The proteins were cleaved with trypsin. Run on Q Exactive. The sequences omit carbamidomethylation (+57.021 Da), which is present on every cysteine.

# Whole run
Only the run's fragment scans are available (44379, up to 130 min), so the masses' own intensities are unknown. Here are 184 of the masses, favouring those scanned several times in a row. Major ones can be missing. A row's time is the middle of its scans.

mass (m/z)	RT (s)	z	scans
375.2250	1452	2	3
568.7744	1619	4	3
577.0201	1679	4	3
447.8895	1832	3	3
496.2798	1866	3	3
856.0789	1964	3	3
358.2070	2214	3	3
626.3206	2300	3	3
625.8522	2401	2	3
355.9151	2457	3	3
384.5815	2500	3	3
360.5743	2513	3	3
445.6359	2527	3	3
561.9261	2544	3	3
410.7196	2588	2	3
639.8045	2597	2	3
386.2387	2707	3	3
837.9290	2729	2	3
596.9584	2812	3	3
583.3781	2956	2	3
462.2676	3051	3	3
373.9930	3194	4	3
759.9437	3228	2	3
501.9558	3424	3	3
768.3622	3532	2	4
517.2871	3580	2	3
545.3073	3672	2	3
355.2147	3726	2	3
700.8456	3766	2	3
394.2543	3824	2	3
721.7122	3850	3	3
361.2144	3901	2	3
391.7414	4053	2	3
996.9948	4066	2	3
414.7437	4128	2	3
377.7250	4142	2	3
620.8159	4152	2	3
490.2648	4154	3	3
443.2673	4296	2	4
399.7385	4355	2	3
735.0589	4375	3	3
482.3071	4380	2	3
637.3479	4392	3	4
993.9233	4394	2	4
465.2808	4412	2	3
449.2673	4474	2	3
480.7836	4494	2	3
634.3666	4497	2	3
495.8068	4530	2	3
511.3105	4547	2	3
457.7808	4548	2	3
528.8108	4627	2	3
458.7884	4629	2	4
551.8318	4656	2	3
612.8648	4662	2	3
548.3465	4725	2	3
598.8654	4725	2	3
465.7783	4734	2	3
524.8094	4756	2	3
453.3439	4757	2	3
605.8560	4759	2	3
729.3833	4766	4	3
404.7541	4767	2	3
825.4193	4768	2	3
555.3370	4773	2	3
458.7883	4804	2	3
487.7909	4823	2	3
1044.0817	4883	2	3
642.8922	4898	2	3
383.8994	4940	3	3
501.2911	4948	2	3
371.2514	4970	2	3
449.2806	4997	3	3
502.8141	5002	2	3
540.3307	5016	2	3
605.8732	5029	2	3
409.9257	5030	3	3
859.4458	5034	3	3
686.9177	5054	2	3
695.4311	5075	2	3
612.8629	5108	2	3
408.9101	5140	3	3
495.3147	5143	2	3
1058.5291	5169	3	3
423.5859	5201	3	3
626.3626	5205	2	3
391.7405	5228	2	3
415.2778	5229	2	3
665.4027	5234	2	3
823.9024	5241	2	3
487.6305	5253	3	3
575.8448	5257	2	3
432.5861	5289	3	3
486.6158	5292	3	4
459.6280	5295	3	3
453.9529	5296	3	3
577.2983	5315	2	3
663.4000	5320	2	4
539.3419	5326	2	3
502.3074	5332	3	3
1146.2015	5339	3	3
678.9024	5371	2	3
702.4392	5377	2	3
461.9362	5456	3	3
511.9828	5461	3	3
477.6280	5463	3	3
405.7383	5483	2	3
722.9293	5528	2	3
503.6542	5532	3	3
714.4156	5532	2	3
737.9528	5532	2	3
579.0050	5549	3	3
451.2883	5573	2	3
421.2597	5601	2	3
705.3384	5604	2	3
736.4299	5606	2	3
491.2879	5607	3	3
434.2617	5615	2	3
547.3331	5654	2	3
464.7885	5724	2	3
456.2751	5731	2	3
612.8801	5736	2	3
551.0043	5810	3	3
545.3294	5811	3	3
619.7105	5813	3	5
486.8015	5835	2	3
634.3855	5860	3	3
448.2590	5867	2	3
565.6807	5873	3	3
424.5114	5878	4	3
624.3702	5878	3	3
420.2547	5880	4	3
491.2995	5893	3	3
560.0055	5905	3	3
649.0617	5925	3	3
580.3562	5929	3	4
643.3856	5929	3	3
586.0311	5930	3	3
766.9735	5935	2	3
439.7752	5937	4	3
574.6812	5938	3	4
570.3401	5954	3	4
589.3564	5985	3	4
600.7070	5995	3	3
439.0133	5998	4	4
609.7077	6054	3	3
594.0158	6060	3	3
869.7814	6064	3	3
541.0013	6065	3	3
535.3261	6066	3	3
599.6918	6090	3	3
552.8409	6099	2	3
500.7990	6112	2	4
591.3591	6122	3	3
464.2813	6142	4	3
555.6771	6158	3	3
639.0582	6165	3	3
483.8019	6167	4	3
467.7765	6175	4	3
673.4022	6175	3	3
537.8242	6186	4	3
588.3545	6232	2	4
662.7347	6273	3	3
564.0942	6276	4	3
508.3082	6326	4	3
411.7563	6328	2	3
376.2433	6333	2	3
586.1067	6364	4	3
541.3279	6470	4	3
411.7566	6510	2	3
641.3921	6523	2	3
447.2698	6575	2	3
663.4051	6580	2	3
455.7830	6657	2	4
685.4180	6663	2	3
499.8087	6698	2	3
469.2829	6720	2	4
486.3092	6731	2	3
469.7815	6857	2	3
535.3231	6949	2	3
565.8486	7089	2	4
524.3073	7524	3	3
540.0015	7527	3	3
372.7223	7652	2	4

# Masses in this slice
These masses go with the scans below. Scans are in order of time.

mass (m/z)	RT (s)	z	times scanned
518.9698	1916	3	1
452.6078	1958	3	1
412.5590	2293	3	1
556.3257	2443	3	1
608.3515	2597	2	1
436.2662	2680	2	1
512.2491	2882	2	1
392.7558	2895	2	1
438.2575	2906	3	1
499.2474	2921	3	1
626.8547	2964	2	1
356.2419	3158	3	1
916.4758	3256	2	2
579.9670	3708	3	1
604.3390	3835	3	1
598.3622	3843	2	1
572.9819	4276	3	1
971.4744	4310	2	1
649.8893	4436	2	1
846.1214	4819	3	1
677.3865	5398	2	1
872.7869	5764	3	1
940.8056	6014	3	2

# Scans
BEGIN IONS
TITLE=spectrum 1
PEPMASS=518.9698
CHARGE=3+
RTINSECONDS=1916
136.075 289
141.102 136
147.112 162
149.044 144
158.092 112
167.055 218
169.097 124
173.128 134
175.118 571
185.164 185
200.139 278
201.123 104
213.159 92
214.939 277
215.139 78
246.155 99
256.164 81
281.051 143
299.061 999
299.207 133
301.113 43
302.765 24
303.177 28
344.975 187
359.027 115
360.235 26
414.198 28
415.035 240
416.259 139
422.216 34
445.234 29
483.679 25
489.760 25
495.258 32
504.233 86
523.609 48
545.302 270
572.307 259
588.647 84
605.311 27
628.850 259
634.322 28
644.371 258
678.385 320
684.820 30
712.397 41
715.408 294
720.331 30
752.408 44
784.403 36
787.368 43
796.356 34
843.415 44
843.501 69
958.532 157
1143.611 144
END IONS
Sequence: AKVIGQDKAVEAVAR (confidence 99%)
Annotated peaks:
- 175.118: y1
- 246.155: y2
- 416.259: y4
- 545.302: y5
- 644.371: y6
- 715.408: y7
- 843.501: y8
- 958.532: y9
- 1143.611: y11
- 572.307: y11++
- 628.850: y12++
- 678.385: y13++
- 200.139: b2
- 299.207: b3
- 712.397: b7
- 158.092: y1-NH3
- 141.102: b3-H2O++
- 185.164: internal VI-CO
- 213.159: internal VI
- 301.113: internal GQD
- 414.198: internal IGQD

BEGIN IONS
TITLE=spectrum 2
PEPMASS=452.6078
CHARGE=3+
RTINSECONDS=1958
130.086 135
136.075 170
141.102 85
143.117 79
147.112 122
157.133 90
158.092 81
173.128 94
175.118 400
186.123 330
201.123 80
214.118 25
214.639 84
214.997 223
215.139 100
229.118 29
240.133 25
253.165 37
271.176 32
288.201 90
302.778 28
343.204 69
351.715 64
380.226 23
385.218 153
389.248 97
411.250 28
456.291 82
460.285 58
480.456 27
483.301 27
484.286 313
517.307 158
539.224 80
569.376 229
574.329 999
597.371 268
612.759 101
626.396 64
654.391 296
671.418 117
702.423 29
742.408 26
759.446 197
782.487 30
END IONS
Sequence: IRDVIGKGGATIR (confidence 99%)
Annotated peaks:
- 175.118: y1
- 288.201: y2
- 389.248: y3
- 460.285: y4
- 517.307: y5
- 574.329: y6
- 702.423: y7
- 351.715: y7++
- 759.446: y8
- 380.226: y8++
- 385.218: b3
- 484.286: b4
- 597.371: b5
- 654.391: b6
- 782.487: b7
- 158.092: y1-NH3
- 271.176: y2-NH3
- 186.123: y3-H2O++
- 343.204: y7-NH3++
- 253.165: b2-NH3
- 411.250: b8-H2O++
- 456.291: a4
- 569.376: a5
- 626.396: a6
- 215.139: internal TI

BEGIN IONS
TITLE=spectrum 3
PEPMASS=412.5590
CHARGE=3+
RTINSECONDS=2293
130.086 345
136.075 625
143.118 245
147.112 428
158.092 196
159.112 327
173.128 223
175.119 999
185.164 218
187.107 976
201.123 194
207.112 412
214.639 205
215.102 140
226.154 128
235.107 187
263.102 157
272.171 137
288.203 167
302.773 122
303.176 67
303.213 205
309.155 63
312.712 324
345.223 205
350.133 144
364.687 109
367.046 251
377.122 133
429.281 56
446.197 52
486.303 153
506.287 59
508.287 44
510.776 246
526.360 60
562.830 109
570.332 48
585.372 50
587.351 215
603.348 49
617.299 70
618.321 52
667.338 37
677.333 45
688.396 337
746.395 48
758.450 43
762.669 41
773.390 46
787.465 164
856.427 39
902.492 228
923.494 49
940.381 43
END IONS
Sequence: VSFDVTTGPKGK (confidence 98%)
Annotated peaks:
- 147.112: y1
- 429.281: y4
- 486.303: y5
- 587.351: y6
- 688.396: y7
- 787.465: y8
- 902.492: y9
- 187.107: b2
- 130.086: y1-NH3
- 159.112: a2
- 350.133: internal SFD

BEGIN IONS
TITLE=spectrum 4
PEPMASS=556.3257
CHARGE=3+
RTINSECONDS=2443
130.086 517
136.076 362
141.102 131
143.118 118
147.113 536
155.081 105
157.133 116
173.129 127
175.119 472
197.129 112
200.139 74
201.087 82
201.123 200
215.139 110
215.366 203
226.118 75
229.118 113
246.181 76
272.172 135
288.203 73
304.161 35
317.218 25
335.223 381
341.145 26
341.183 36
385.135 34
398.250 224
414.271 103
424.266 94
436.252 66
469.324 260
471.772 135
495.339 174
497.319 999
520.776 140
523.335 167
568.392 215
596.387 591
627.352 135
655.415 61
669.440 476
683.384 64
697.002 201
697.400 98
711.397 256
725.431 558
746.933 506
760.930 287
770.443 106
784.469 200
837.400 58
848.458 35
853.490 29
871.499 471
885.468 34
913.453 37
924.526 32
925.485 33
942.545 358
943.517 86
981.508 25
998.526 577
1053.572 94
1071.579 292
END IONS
Sequence: RLGAVVEASDVRPAVK (confidence 99%)
Annotated peaks:
- 147.113: y1
- 246.181: y2
- 317.218: y3
- 414.271: y4
- 669.440: y6
- 335.223: y6++
- 784.469: y7
- 871.499: y8
- 436.252: y8++
- 942.545: y9
- 471.772: y9++
- 1071.579: y10
- 398.250: b4
- 497.319: b5
- 596.387: b6
- 725.431: b7
- 998.526: b10
- 627.352: b12++
- 711.397: b14++
- 760.930: b15++
- 130.086: y1-NH3
- 853.490: y8-H2O
- 924.526: y9-H2O
- 1053.572: y10-H2O
- 746.933: y15-H2O++
- 981.508: b10-NH3
- 469.324: a5
- 568.392: a6
- 201.087: internal EA
- 201.123: internal VE-CO
- 229.118: internal VE
- 424.266: internal VRPA

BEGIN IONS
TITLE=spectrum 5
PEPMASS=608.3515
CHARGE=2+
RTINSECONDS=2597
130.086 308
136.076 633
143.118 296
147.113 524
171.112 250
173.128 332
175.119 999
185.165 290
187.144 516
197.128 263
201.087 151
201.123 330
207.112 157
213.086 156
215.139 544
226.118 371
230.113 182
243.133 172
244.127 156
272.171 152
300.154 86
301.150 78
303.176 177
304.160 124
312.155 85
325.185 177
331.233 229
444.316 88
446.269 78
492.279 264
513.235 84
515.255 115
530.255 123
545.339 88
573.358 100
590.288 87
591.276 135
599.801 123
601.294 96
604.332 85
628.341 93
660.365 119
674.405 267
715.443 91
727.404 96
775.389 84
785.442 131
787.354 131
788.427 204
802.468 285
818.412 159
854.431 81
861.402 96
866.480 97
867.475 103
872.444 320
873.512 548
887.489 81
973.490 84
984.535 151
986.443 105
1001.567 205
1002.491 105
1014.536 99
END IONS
Sequence: LTQAQTEIALK (confidence 99%)
Annotated peaks:
- 147.113: y1
- 331.233: y3
- 444.316: y4
- 573.358: y5
- 674.405: y6
- 802.468: y7
- 873.512: y8
- 1001.567: y9
- 215.139: b2
- 130.086: y1-NH3
- 785.442: y7-NH3
- 984.535: y9-NH3
- 492.279: y9-H2O++
- 197.128: b2-H2O
- 325.185: b3-H2O
- 187.144: a2
- 301.150: internal TQA

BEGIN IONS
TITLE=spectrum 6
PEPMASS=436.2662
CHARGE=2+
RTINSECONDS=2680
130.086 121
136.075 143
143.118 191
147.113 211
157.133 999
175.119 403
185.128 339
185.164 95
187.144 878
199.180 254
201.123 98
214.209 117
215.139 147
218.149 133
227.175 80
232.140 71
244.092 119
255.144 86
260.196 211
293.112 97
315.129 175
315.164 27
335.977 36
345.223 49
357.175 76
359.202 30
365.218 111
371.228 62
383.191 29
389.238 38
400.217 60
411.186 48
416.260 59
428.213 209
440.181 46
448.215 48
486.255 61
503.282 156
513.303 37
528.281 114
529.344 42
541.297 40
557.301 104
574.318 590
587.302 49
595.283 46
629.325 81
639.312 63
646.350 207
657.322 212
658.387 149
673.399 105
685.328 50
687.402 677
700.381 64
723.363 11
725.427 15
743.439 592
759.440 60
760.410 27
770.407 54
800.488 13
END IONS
Sequence: ALIANELK (confidence 99%)
Annotated peaks:
- 147.113: y1
- 260.196: y2
- 389.238: y3
- 503.282: y4
- 574.318: y5
- 687.402: y6
- 800.488: y7
- 185.128: b2
- 130.086: y1-NH3
- 371.228: y3-H2O
- 486.255: y4-NH3
- 157.133: a2
- 315.129: internal ANE
- 357.175: internal NEL
- 428.213: internal IANE
Further peaks fit a co-eluting peptide: TLEYFAK, 2+, precursor 436.23. Ions: b2 215.139, y2 218.149, y3 365.218, y4 528.281, y5 657.322, y6 770.407

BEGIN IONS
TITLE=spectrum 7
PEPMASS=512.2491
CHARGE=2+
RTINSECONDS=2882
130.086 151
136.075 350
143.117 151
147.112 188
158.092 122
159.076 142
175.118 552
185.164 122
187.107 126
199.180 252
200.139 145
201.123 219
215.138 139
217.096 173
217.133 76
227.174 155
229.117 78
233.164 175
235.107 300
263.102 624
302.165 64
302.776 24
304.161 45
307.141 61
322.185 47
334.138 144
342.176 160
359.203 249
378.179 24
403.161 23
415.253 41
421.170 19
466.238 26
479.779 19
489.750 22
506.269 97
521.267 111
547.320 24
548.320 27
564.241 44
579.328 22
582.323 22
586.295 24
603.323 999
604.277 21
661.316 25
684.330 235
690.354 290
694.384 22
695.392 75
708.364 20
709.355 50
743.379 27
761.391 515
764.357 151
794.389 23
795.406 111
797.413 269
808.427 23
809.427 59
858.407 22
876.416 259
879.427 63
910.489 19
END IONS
Sequence: FDASPFPSR (confidence 99%)
Annotated peaks:
- 175.118: y1
- 359.203: y3
- 506.269: y4
- 603.323: y5
- 302.165: y5++
- 690.354: y6
- 761.391: y7
- 876.416: y8
- 263.102: b2
- 334.138: b3
- 421.170: b4
- 158.092: y1-NH3
- 342.176: y3-NH3
- 586.295: y5-NH3
- 743.379: y7-H2O
- 858.407: y8-H2O
- 403.161: b4-H2O
- 235.107: a2
- 159.076: internal AS

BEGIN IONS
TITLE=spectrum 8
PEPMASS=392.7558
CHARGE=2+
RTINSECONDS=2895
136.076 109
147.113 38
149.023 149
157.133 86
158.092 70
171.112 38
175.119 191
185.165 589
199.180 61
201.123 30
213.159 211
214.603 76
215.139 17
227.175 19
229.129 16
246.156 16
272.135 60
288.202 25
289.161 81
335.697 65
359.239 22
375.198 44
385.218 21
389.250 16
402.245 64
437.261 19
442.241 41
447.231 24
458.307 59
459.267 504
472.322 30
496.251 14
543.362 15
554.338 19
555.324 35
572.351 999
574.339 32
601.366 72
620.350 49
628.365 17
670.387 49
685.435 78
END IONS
Sequence: VLNVALR (confidence 95%)
Annotated peaks:
- 175.119: y1
- 288.202: y2
- 359.239: y3
- 458.307: y4
- 572.351: y5
- 685.435: y6
- 213.159: b2
- 158.092: y1-NH3
- 555.324: y5-NH3
- 185.165: a2
- 171.112: internal VA

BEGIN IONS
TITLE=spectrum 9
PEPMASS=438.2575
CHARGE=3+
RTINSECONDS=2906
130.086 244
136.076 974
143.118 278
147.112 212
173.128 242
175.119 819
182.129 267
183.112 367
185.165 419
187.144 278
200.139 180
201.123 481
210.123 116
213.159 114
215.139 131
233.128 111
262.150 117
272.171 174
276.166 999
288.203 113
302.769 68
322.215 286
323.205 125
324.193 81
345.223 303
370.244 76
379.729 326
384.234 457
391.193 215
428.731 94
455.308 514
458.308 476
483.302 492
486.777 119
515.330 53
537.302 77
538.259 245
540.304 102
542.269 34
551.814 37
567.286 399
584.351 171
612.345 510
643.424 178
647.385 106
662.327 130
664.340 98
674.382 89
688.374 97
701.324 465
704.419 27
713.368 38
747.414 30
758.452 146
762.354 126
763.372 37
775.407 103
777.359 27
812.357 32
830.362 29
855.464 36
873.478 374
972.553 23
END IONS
Sequence: QVLVDDGKLGLR (confidence 99%)
Annotated peaks:
- 175.119: y1
- 288.203: y2
- 345.223: y3
- 458.308: y4
- 643.424: y6
- 322.215: y6++
- 758.452: y7
- 379.729: y7++
- 873.478: y8
- 972.553: y9
- 486.777: y9++
- 855.464: b8
- 428.731: y8-NH3++
- 210.123: b2-H2O
- 323.205: b3-H2O
- 324.193: b3-NH3
- 537.302: b5-H2O
- 200.139: a2

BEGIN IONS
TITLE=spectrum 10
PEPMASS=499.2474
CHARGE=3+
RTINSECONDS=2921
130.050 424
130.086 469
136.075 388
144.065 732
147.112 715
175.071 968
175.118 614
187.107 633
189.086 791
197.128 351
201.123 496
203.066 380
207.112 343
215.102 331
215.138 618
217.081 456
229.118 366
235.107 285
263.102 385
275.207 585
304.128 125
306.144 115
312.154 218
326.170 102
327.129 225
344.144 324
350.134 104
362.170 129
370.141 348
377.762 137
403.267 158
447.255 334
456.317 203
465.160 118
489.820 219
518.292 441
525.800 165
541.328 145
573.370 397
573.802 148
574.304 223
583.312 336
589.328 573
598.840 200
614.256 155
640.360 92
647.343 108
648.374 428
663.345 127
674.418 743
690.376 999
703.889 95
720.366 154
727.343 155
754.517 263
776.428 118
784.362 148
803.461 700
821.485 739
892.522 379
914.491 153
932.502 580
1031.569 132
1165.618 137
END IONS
Sequence: DSFDVELTAAGDKK (confidence 99%)
Annotated peaks:
- 147.112: y1
- 275.207: y2
- 447.255: y4
- 518.292: y5
- 589.328: y6
- 690.376: y7
- 803.461: y8
- 932.502: y9
- 1031.569: y10
- 573.802: y11++
- 203.066: b2
- 350.134: b3
- 465.160: b4
- 130.086: y1-NH3
- 187.107: y3-NH3++
- 914.491: y9-H2O
- 175.071: a2
- 344.144: internal DVE
- 362.170: internal FDV

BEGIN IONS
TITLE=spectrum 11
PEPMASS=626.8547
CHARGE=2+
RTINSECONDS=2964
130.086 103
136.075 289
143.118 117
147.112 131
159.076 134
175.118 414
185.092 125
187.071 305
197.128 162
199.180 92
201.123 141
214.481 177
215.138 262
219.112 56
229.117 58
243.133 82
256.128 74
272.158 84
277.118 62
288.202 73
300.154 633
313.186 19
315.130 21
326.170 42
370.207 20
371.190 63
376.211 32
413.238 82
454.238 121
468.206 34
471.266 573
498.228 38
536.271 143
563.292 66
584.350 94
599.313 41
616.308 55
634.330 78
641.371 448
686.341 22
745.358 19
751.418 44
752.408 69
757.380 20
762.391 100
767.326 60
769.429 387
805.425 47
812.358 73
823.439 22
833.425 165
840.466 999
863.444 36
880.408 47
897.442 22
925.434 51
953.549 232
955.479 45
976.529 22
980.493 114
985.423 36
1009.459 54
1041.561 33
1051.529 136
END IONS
Sequence: DALIAQGIPAQR (confidence 99%)
Annotated peaks:
- 175.118: y1
- 471.266: y4
- 584.350: y5
- 641.371: y6
- 769.429: y7
- 840.466: y8
- 953.549: y9
- 187.071: b2
- 300.154: b3
- 413.238: b4
- 454.238: y4-NH3
- 752.408: y7-NH3
- 823.439: y8-NH3
- 159.076: a2
- 272.158: a3
- 313.186: internal IAQ
- 370.207: internal IAQG

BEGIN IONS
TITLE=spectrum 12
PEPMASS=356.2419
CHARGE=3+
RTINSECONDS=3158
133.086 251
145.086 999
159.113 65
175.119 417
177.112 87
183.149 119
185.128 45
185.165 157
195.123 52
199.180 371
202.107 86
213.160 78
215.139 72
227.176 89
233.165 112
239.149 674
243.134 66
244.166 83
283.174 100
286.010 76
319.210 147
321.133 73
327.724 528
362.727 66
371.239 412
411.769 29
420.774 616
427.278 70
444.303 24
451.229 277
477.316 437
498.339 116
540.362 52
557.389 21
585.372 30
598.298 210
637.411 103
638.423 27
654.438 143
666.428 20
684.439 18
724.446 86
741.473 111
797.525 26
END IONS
Sequence: ILVSPILRR (confidence 99%)
Annotated peaks:
- 175.119: y1
- 444.303: y3
- 557.389: y4
- 654.438: y5
- 327.724: y5++
- 741.473: y6
- 371.239: y6++
- 420.774: y7++
- 477.316: y8++
- 227.176: b2
- 427.278: y3-NH3
- 540.362: y4-NH3
- 637.411: y5-NH3
- 319.210: y5-NH3++
- 724.446: y6-NH3
- 362.727: y6-NH3++
- 411.769: y7-H2O++
- 199.180: a2
- 185.165: internal LV-CO
- 213.160: internal LV

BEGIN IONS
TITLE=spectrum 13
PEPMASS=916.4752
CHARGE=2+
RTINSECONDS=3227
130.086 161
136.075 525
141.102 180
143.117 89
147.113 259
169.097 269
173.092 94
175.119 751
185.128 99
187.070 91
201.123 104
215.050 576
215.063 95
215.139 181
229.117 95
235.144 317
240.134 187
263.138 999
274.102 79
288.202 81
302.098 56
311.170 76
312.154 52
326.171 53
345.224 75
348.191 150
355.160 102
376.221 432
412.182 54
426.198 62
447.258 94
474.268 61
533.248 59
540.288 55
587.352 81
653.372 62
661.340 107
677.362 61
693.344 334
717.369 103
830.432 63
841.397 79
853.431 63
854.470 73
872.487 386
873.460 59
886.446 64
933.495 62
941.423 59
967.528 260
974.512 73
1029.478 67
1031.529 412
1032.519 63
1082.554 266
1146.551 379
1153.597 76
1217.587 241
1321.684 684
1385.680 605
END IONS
Sequence: VYIAPAADGTGVIAGGPM(+15.99)R (confidence 99%)
Annotated peaks:
- 175.119: y1
- 533.248: y5
- 717.369: y7
- 873.460: y9
- 974.512: y10
- 1031.529: y11
- 1146.551: y12
- 1217.587: y13
- 1385.680: y15
- 693.344: y15++
- 263.138: b2
- 376.221: b3
- 447.258: b4
- 540.288: y6-CH4SO
- 653.372: y7-CH4SO
- 967.528: y11-CH4SO
- 1082.554: y12-CH4SO
- 1153.597: y13-CH4SO
- 1321.684: y15-CH4SO
- 661.340: y15-CH4SO++
- 235.144: a2
- 141.102: internal AP-CO
- 169.097: internal AP
- 185.128: internal IA
- 187.070: internal AD
- 240.134: internal APA
- 274.102: internal DGT
- 311.170: internal APAA
- 348.191: internal YIA
- 355.160: internal PAAD
- 412.182: internal PAADG
- 136.075: immonium Y

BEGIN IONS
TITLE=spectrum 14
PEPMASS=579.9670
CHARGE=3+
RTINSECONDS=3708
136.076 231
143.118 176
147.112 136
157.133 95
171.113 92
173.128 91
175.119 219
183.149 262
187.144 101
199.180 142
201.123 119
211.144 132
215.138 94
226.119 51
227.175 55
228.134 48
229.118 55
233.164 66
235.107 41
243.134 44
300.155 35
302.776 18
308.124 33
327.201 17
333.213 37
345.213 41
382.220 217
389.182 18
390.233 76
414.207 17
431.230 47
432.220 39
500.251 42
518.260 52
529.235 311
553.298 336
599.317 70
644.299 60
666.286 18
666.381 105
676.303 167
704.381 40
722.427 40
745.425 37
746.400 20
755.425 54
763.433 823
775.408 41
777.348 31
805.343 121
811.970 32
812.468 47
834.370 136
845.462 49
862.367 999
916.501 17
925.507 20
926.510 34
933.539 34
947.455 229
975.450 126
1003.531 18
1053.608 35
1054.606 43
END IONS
Sequence: RAGEDFEGIPIYGSVK (confidence 99%)
Annotated peaks:
- 147.112: y1
- 333.213: y3
- 390.233: y4
- 553.298: y5
- 666.381: y6
- 763.433: y7
- 382.220: y7++
- 933.539: y9
- 414.207: b4
- 529.235: b5
- 676.303: b6
- 805.343: b7
- 862.367: b8
- 975.450: b9
- 745.425: y7-H2O
- 746.400: y7-NH3
- 777.348: a7
- 834.370: a8
- 947.455: a9
- 143.118: internal GI-CO
- 171.113: internal GI
- 183.149: internal IP-CO
- 211.144: internal IP
- 300.155: internal EGI
- 308.124: internal YGS
- 431.230: internal PIYG
- 518.260: internal PIYGS
- 136.076: immonium Y

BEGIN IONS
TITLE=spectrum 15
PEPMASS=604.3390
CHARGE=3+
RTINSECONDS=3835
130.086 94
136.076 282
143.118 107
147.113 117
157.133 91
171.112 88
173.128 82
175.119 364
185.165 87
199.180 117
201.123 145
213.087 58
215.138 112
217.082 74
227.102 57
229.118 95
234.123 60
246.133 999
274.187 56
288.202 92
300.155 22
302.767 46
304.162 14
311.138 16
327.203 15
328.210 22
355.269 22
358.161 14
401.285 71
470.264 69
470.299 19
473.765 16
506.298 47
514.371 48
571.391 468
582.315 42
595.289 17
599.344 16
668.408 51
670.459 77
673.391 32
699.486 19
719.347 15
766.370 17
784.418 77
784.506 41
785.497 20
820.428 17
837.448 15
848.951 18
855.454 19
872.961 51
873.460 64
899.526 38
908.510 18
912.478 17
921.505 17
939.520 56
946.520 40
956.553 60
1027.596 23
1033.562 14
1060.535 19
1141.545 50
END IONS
Sequence: KLLDQ(+0.98)GQAGDNVGILLR (confidence 90%); else KLLDQGQ(+0.98)AGDNVGILLR (confidence 5%)
Annotated peaks, assuming the first:
- 175.119: y1
- 288.202: y2
- 401.285: y3
- 514.371: y4
- 571.391: y5
- 670.459: y6
- 784.506: y7
- 899.526: y8
- 956.553: y9
- 1027.596: y10
- 355.269: b3
- 470.299: b4
- 599.344: b5
- 784.418: b7
- 855.454: b8
- 912.478: b9
- 1141.545: b11
- 939.520: y9-NH3
- 470.264: y9-NH3++
- 582.315: b5-NH3
- 837.448: b8-H2O
- 358.161: internal LDQ(+0.98)

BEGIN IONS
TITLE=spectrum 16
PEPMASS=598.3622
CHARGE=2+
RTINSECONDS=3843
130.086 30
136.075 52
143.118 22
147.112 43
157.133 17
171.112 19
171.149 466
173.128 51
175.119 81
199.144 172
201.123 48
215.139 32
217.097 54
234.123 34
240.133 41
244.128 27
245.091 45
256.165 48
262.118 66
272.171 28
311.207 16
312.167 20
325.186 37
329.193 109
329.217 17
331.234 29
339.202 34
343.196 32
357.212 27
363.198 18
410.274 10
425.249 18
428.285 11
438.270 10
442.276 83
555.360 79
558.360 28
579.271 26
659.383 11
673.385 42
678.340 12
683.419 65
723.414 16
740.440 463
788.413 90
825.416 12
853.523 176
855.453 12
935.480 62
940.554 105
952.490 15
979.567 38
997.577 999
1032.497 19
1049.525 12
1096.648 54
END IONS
Sequence: VVGSLGQILGPR (confidence 99%)
Annotated peaks:
- 175.119: y1
- 272.171: y2
- 329.193: y3
- 442.276: y4
- 555.360: y5
- 683.419: y6
- 740.440: y7
- 853.523: y8
- 940.554: y9
- 997.577: y10
- 1096.648: y11
- 199.144: b2
- 256.165: b3
- 343.196: b4
- 312.167: y3-NH3
- 425.249: y4-NH3
- 723.414: y7-NH3
- 979.567: y10-H2O
- 325.186: b4-H2O
- 438.270: b5-H2O
- 171.149: a2
- 143.118: internal LG-CO
- 171.112: internal LG
- 173.128: internal SL-CO
- 201.123: internal SL
- 244.128: internal VGS
- 357.212: internal VGSL

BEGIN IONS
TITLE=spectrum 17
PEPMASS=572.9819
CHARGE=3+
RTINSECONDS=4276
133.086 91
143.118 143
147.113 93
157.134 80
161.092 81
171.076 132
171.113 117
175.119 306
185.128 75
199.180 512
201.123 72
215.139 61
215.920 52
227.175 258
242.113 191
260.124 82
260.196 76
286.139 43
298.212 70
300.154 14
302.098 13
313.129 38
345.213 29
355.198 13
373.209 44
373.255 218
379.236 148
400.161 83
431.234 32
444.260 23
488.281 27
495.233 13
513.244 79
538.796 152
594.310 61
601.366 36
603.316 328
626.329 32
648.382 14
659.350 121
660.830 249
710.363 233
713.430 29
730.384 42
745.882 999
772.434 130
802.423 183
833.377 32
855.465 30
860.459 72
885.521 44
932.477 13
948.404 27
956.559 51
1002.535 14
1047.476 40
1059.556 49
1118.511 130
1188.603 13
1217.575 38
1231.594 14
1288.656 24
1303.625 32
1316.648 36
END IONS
Sequence: LLAVDQ(+0.98)GFDRLDVVR (confidence 99%)
Annotated peaks:
- 175.119: y1
- 373.255: y3
- 488.281: y4
- 601.366: y5
- 379.236: y6++
- 538.796: y9++
- 603.316: y10++
- 660.830: y11++
- 710.363: y12++
- 745.882: y13++
- 802.423: y14++
- 227.175: b2
- 298.212: b3
- 855.465: y7-NH3
- 1002.535: y8-NH3
- 1059.556: y9-NH3
- 1188.603: y10-NH3
- 594.310: y10-H2O++
- 1303.625: y11-NH3
- 199.180: a2
- 143.118: internal AV-CO
- 157.134: internal LA-CO
- 171.113: internal AV
- 185.128: internal LA
- 286.139: internal AVD
- 302.098: internal DQ(+0.98)G

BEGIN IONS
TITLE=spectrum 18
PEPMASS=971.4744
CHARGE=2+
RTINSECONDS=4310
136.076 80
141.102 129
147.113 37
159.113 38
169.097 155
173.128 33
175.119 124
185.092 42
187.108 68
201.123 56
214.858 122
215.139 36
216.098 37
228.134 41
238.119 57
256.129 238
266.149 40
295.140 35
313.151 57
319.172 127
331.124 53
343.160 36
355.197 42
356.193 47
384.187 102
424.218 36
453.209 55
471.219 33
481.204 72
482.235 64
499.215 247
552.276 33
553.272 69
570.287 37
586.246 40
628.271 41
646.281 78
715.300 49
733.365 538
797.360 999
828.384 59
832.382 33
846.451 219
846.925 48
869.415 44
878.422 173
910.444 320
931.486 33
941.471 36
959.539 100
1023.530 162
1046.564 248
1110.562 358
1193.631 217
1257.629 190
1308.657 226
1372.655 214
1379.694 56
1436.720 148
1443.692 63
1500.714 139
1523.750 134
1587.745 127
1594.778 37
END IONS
Sequence: VSPASGADFSLLPM(+15.99)AYGSR (confidence 99%)
Annotated peaks:
- 175.119: y1
- 319.172: y3
- 482.235: y4
- 553.272: y5
- 797.360: y7
- 910.444: y8
- 1023.530: y9
- 1110.562: y10
- 1257.629: y11
- 1372.655: y12
- 1443.692: y13
- 1500.714: y14
- 1587.745: y15
- 878.422: y17++
- 187.108: b2
- 355.197: b4
- 570.287: b7
- 832.382: b9
- 733.365: y7-CH4SO
- 846.451: y8-CH4SO
- 1046.564: y10-CH4SO
- 1193.631: y11-CH4SO
- 1308.657: y12-CH4SO
- 1379.694: y13-CH4SO
- 1436.720: y14-CH4SO
- 1523.750: y15-CH4SO
- 1594.778: y16-CH4SO
- 869.415: y17-H2O++
- 169.097: b2-H2O
- 266.149: b3-H2O
- 424.218: b5-H2O
- 552.276: b7-H2O
- 159.113: a2
- 173.128: internal SL-CO
- 185.092: internal SP
- 201.123: internal SL
- 216.098: internal ASG
- 238.119: internal SPA-H2O
- 256.129: internal SPA
- 313.151: internal PASG
- 331.124: internal SGAD
- 343.160: internal SPAS
- 384.187: internal PASGA
- 499.215: internal PASGAD
- 136.076: immonium Y

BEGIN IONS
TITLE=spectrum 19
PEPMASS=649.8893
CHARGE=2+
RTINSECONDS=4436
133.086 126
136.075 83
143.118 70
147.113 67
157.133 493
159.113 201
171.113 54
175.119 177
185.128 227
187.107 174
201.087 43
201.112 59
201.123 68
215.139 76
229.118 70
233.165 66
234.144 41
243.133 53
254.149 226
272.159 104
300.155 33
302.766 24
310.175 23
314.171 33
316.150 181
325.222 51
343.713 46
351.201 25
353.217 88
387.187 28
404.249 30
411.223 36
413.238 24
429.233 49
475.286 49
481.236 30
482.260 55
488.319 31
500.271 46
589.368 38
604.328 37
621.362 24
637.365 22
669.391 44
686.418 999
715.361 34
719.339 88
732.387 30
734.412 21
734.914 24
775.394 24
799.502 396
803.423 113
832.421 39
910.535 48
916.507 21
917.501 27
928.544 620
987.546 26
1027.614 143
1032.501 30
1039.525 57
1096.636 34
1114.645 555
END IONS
Sequence: AISVELPTTLVR (confidence 99%)
Annotated peaks:
- 175.119: y1
- 488.319: y4
- 589.368: y5
- 686.418: y6
- 343.713: y6++
- 799.502: y7
- 928.544: y8
- 1027.614: y9
- 1114.645: y10
- 185.128: b2
- 272.159: b3
- 500.271: b5
- 669.391: y6-NH3
- 910.535: y8-H2O
- 1096.636: y10-H2O
- 254.149: b3-H2O
- 353.217: b4-H2O
- 482.260: b5-H2O
- 157.133: a2
- 159.113: internal SV-CO
- 187.107: internal SV
- 201.123: internal IS
- 215.139: internal TL
- 229.118: internal VE
- 243.133: internal EL
- 300.155: internal PTT
- 316.150: internal SVE
- 413.238: internal LPTT
- 429.233: internal ISVE

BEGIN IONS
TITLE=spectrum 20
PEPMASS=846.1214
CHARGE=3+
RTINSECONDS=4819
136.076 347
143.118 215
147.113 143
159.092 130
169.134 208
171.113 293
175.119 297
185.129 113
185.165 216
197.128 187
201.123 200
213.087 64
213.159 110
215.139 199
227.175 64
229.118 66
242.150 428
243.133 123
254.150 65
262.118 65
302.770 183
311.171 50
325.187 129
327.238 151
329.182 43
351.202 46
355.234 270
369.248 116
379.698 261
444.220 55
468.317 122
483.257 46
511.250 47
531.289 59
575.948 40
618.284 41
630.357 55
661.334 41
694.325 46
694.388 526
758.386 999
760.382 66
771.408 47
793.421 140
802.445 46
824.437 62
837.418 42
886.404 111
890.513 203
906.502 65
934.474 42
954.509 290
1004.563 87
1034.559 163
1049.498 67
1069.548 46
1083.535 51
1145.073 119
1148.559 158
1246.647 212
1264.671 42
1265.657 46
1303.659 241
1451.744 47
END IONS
Sequence: VAAIIVEPVQGEGGFNPVPPELM(+15.99)R selected as M+1 (confidence 60%); else VAAIIVEPVQGEGGFNPVPP(+15.99)ELMR selected as M+1 (confidence 15%); else VAAIIVEPVQGEGGFN(+0.98)PVPPELM(+15.99)R (confidence 10%); else something unlisted (confidence 15%)
Annotated peaks, assuming the first:
- 175.119: y1
- 661.334: y5
- 758.386: y6
- 379.698: y6++
- 954.509: y8
- 171.113: b2
- 242.150: b3
- 355.234: b4
- 468.317: b5
- 694.388: y6-CH4SO
- 890.513: y8-CH4SO
- 1265.657: y12-CH4SO
- 143.118: a2
- 327.238: a4
- 262.118: internal GGF
- 311.171: internal NPV
- 325.187: internal PVQ
- 369.248: internal AAII
- 511.250: internal PVQGE

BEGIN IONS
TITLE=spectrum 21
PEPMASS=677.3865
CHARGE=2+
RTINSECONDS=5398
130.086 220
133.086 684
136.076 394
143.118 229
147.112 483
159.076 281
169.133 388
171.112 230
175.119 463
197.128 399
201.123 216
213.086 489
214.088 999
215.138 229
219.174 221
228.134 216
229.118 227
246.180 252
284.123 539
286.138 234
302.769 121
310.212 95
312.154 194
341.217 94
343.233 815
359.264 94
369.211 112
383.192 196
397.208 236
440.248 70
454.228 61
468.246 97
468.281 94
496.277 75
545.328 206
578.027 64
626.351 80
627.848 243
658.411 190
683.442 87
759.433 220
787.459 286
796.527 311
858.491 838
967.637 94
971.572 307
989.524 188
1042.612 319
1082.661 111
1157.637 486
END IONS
Sequence: VPDALAELGELVK (confidence 99%)
Annotated peaks:
- 147.112: y1
- 246.180: y2
- 359.264: y3
- 545.328: y5
- 658.411: y6
- 787.459: y7
- 858.491: y8
- 971.572: y9
- 1042.612: y10
- 1157.637: y11
- 627.848: y12++
- 197.128: b2
- 312.154: b3
- 383.192: b4
- 496.277: b5
- 130.086: y1-NH3
- 169.133: a2
- 468.281: a5
- 284.123: internal PDA
- 397.208: internal PDAL
- 468.246: internal PDALA

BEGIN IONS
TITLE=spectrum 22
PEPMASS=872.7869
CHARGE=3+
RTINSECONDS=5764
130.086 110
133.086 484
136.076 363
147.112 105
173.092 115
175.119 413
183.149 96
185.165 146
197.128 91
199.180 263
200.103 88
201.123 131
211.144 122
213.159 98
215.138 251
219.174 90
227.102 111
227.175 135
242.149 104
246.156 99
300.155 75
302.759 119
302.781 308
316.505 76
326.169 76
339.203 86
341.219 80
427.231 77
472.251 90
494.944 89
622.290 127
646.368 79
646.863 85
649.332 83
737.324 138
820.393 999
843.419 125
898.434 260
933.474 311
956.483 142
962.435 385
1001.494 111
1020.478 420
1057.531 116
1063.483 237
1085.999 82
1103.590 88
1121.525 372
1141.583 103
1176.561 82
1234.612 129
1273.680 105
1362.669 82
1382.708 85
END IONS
Sequence: LLNEEPFINALGALTGN(+0.98)QAM(+15.99)QQVK (confidence 50%); else LLNEEPFINALGALTGNQ(+0.98)AM(+15.99)QQVK (confidence 30%); else something unlisted (confidence 20%)
Annotated peaks, assuming the first:
- 147.112: y1
- 649.332: y5
- 1020.478: y9
- 1121.525: y10
- 1234.612: y11
- 1362.669: y13
- 227.175: b2
- 341.219: b3
- 843.419: b7
- 1141.583: b10
- 1382.708: b13
- 130.086: y1-NH3
- 956.483: y9-CH4SO
- 1057.531: y10-CH4SO
- 199.180: a2
- 242.149: internal ALG
- 472.251: internal PFIN

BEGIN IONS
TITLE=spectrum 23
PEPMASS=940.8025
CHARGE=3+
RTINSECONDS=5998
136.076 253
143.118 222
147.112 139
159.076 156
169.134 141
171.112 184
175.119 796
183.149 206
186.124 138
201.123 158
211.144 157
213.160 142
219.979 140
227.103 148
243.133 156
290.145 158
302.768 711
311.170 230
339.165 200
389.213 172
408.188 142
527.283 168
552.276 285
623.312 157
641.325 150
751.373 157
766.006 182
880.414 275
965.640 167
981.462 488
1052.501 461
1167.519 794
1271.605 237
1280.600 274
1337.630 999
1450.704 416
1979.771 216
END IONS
Sequence: AVENINTEISEAVLGLDATEQAYVDR (confidence 99%)
Annotated peaks:
- 175.119: y1
- 290.145: y2
- 389.213: y3
- 552.276: y4
- 623.312: y5
- 751.373: y6
- 880.414: y7
- 981.462: y8
- 1052.501: y9
- 1167.519: y10
- 1280.600: y11
- 1337.630: y12
- 1450.704: y13
- 171.112: b2
- 527.283: b5
- 641.325: b6
- 1271.605: b12
- 143.118: a2
- 201.123: internal IS
- 213.160: internal VL
- 243.133: internal EI
- 136.076: immonium Y

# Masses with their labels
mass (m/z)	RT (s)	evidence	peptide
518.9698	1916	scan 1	AKVIGQDKAVEAVAR
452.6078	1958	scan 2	IRDVIGKGGATIR
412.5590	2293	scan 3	VSFDVTTGPKGK
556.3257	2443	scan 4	RLGAVVEASDVRPAVK
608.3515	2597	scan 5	LTQAQTEIALK
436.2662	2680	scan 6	ALIANELK
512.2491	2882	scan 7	FDASPFPSR
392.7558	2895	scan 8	VLNVALR
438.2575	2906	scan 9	QVLVDDGKLGLR
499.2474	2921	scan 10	DSFDVELTAAGDKK
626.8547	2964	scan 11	DALIAQGIPAQR
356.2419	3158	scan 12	ILVSPILRR
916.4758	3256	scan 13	VYIAPAADGTGVIAGGPM(+15.99)R
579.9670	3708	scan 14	RAGEDFEGIPIYGSVK
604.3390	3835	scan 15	KLLDQ(+0.98)GQAGDNVGILLR (site uncertain)
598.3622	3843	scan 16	VVGSLGQILGPR
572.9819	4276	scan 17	LLAVDQ(+0.98)GFDRLDVVR
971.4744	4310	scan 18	VSPASGADFSLLPM(+15.99)AYGSR
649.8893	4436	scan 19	AISVELPTTLVR
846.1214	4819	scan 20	VAAIIVEPVQGEGGFNPVPPELM(+15.99)R selected as M+1 (modification uncertain)
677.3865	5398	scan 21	VPDALAELGELVK
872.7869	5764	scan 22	LLNEEPFINALGALTGN(+0.98)QAM(+15.99)QQVK (uncertain)
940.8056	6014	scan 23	AVENINTEISEAVLGLDATEQAYVDR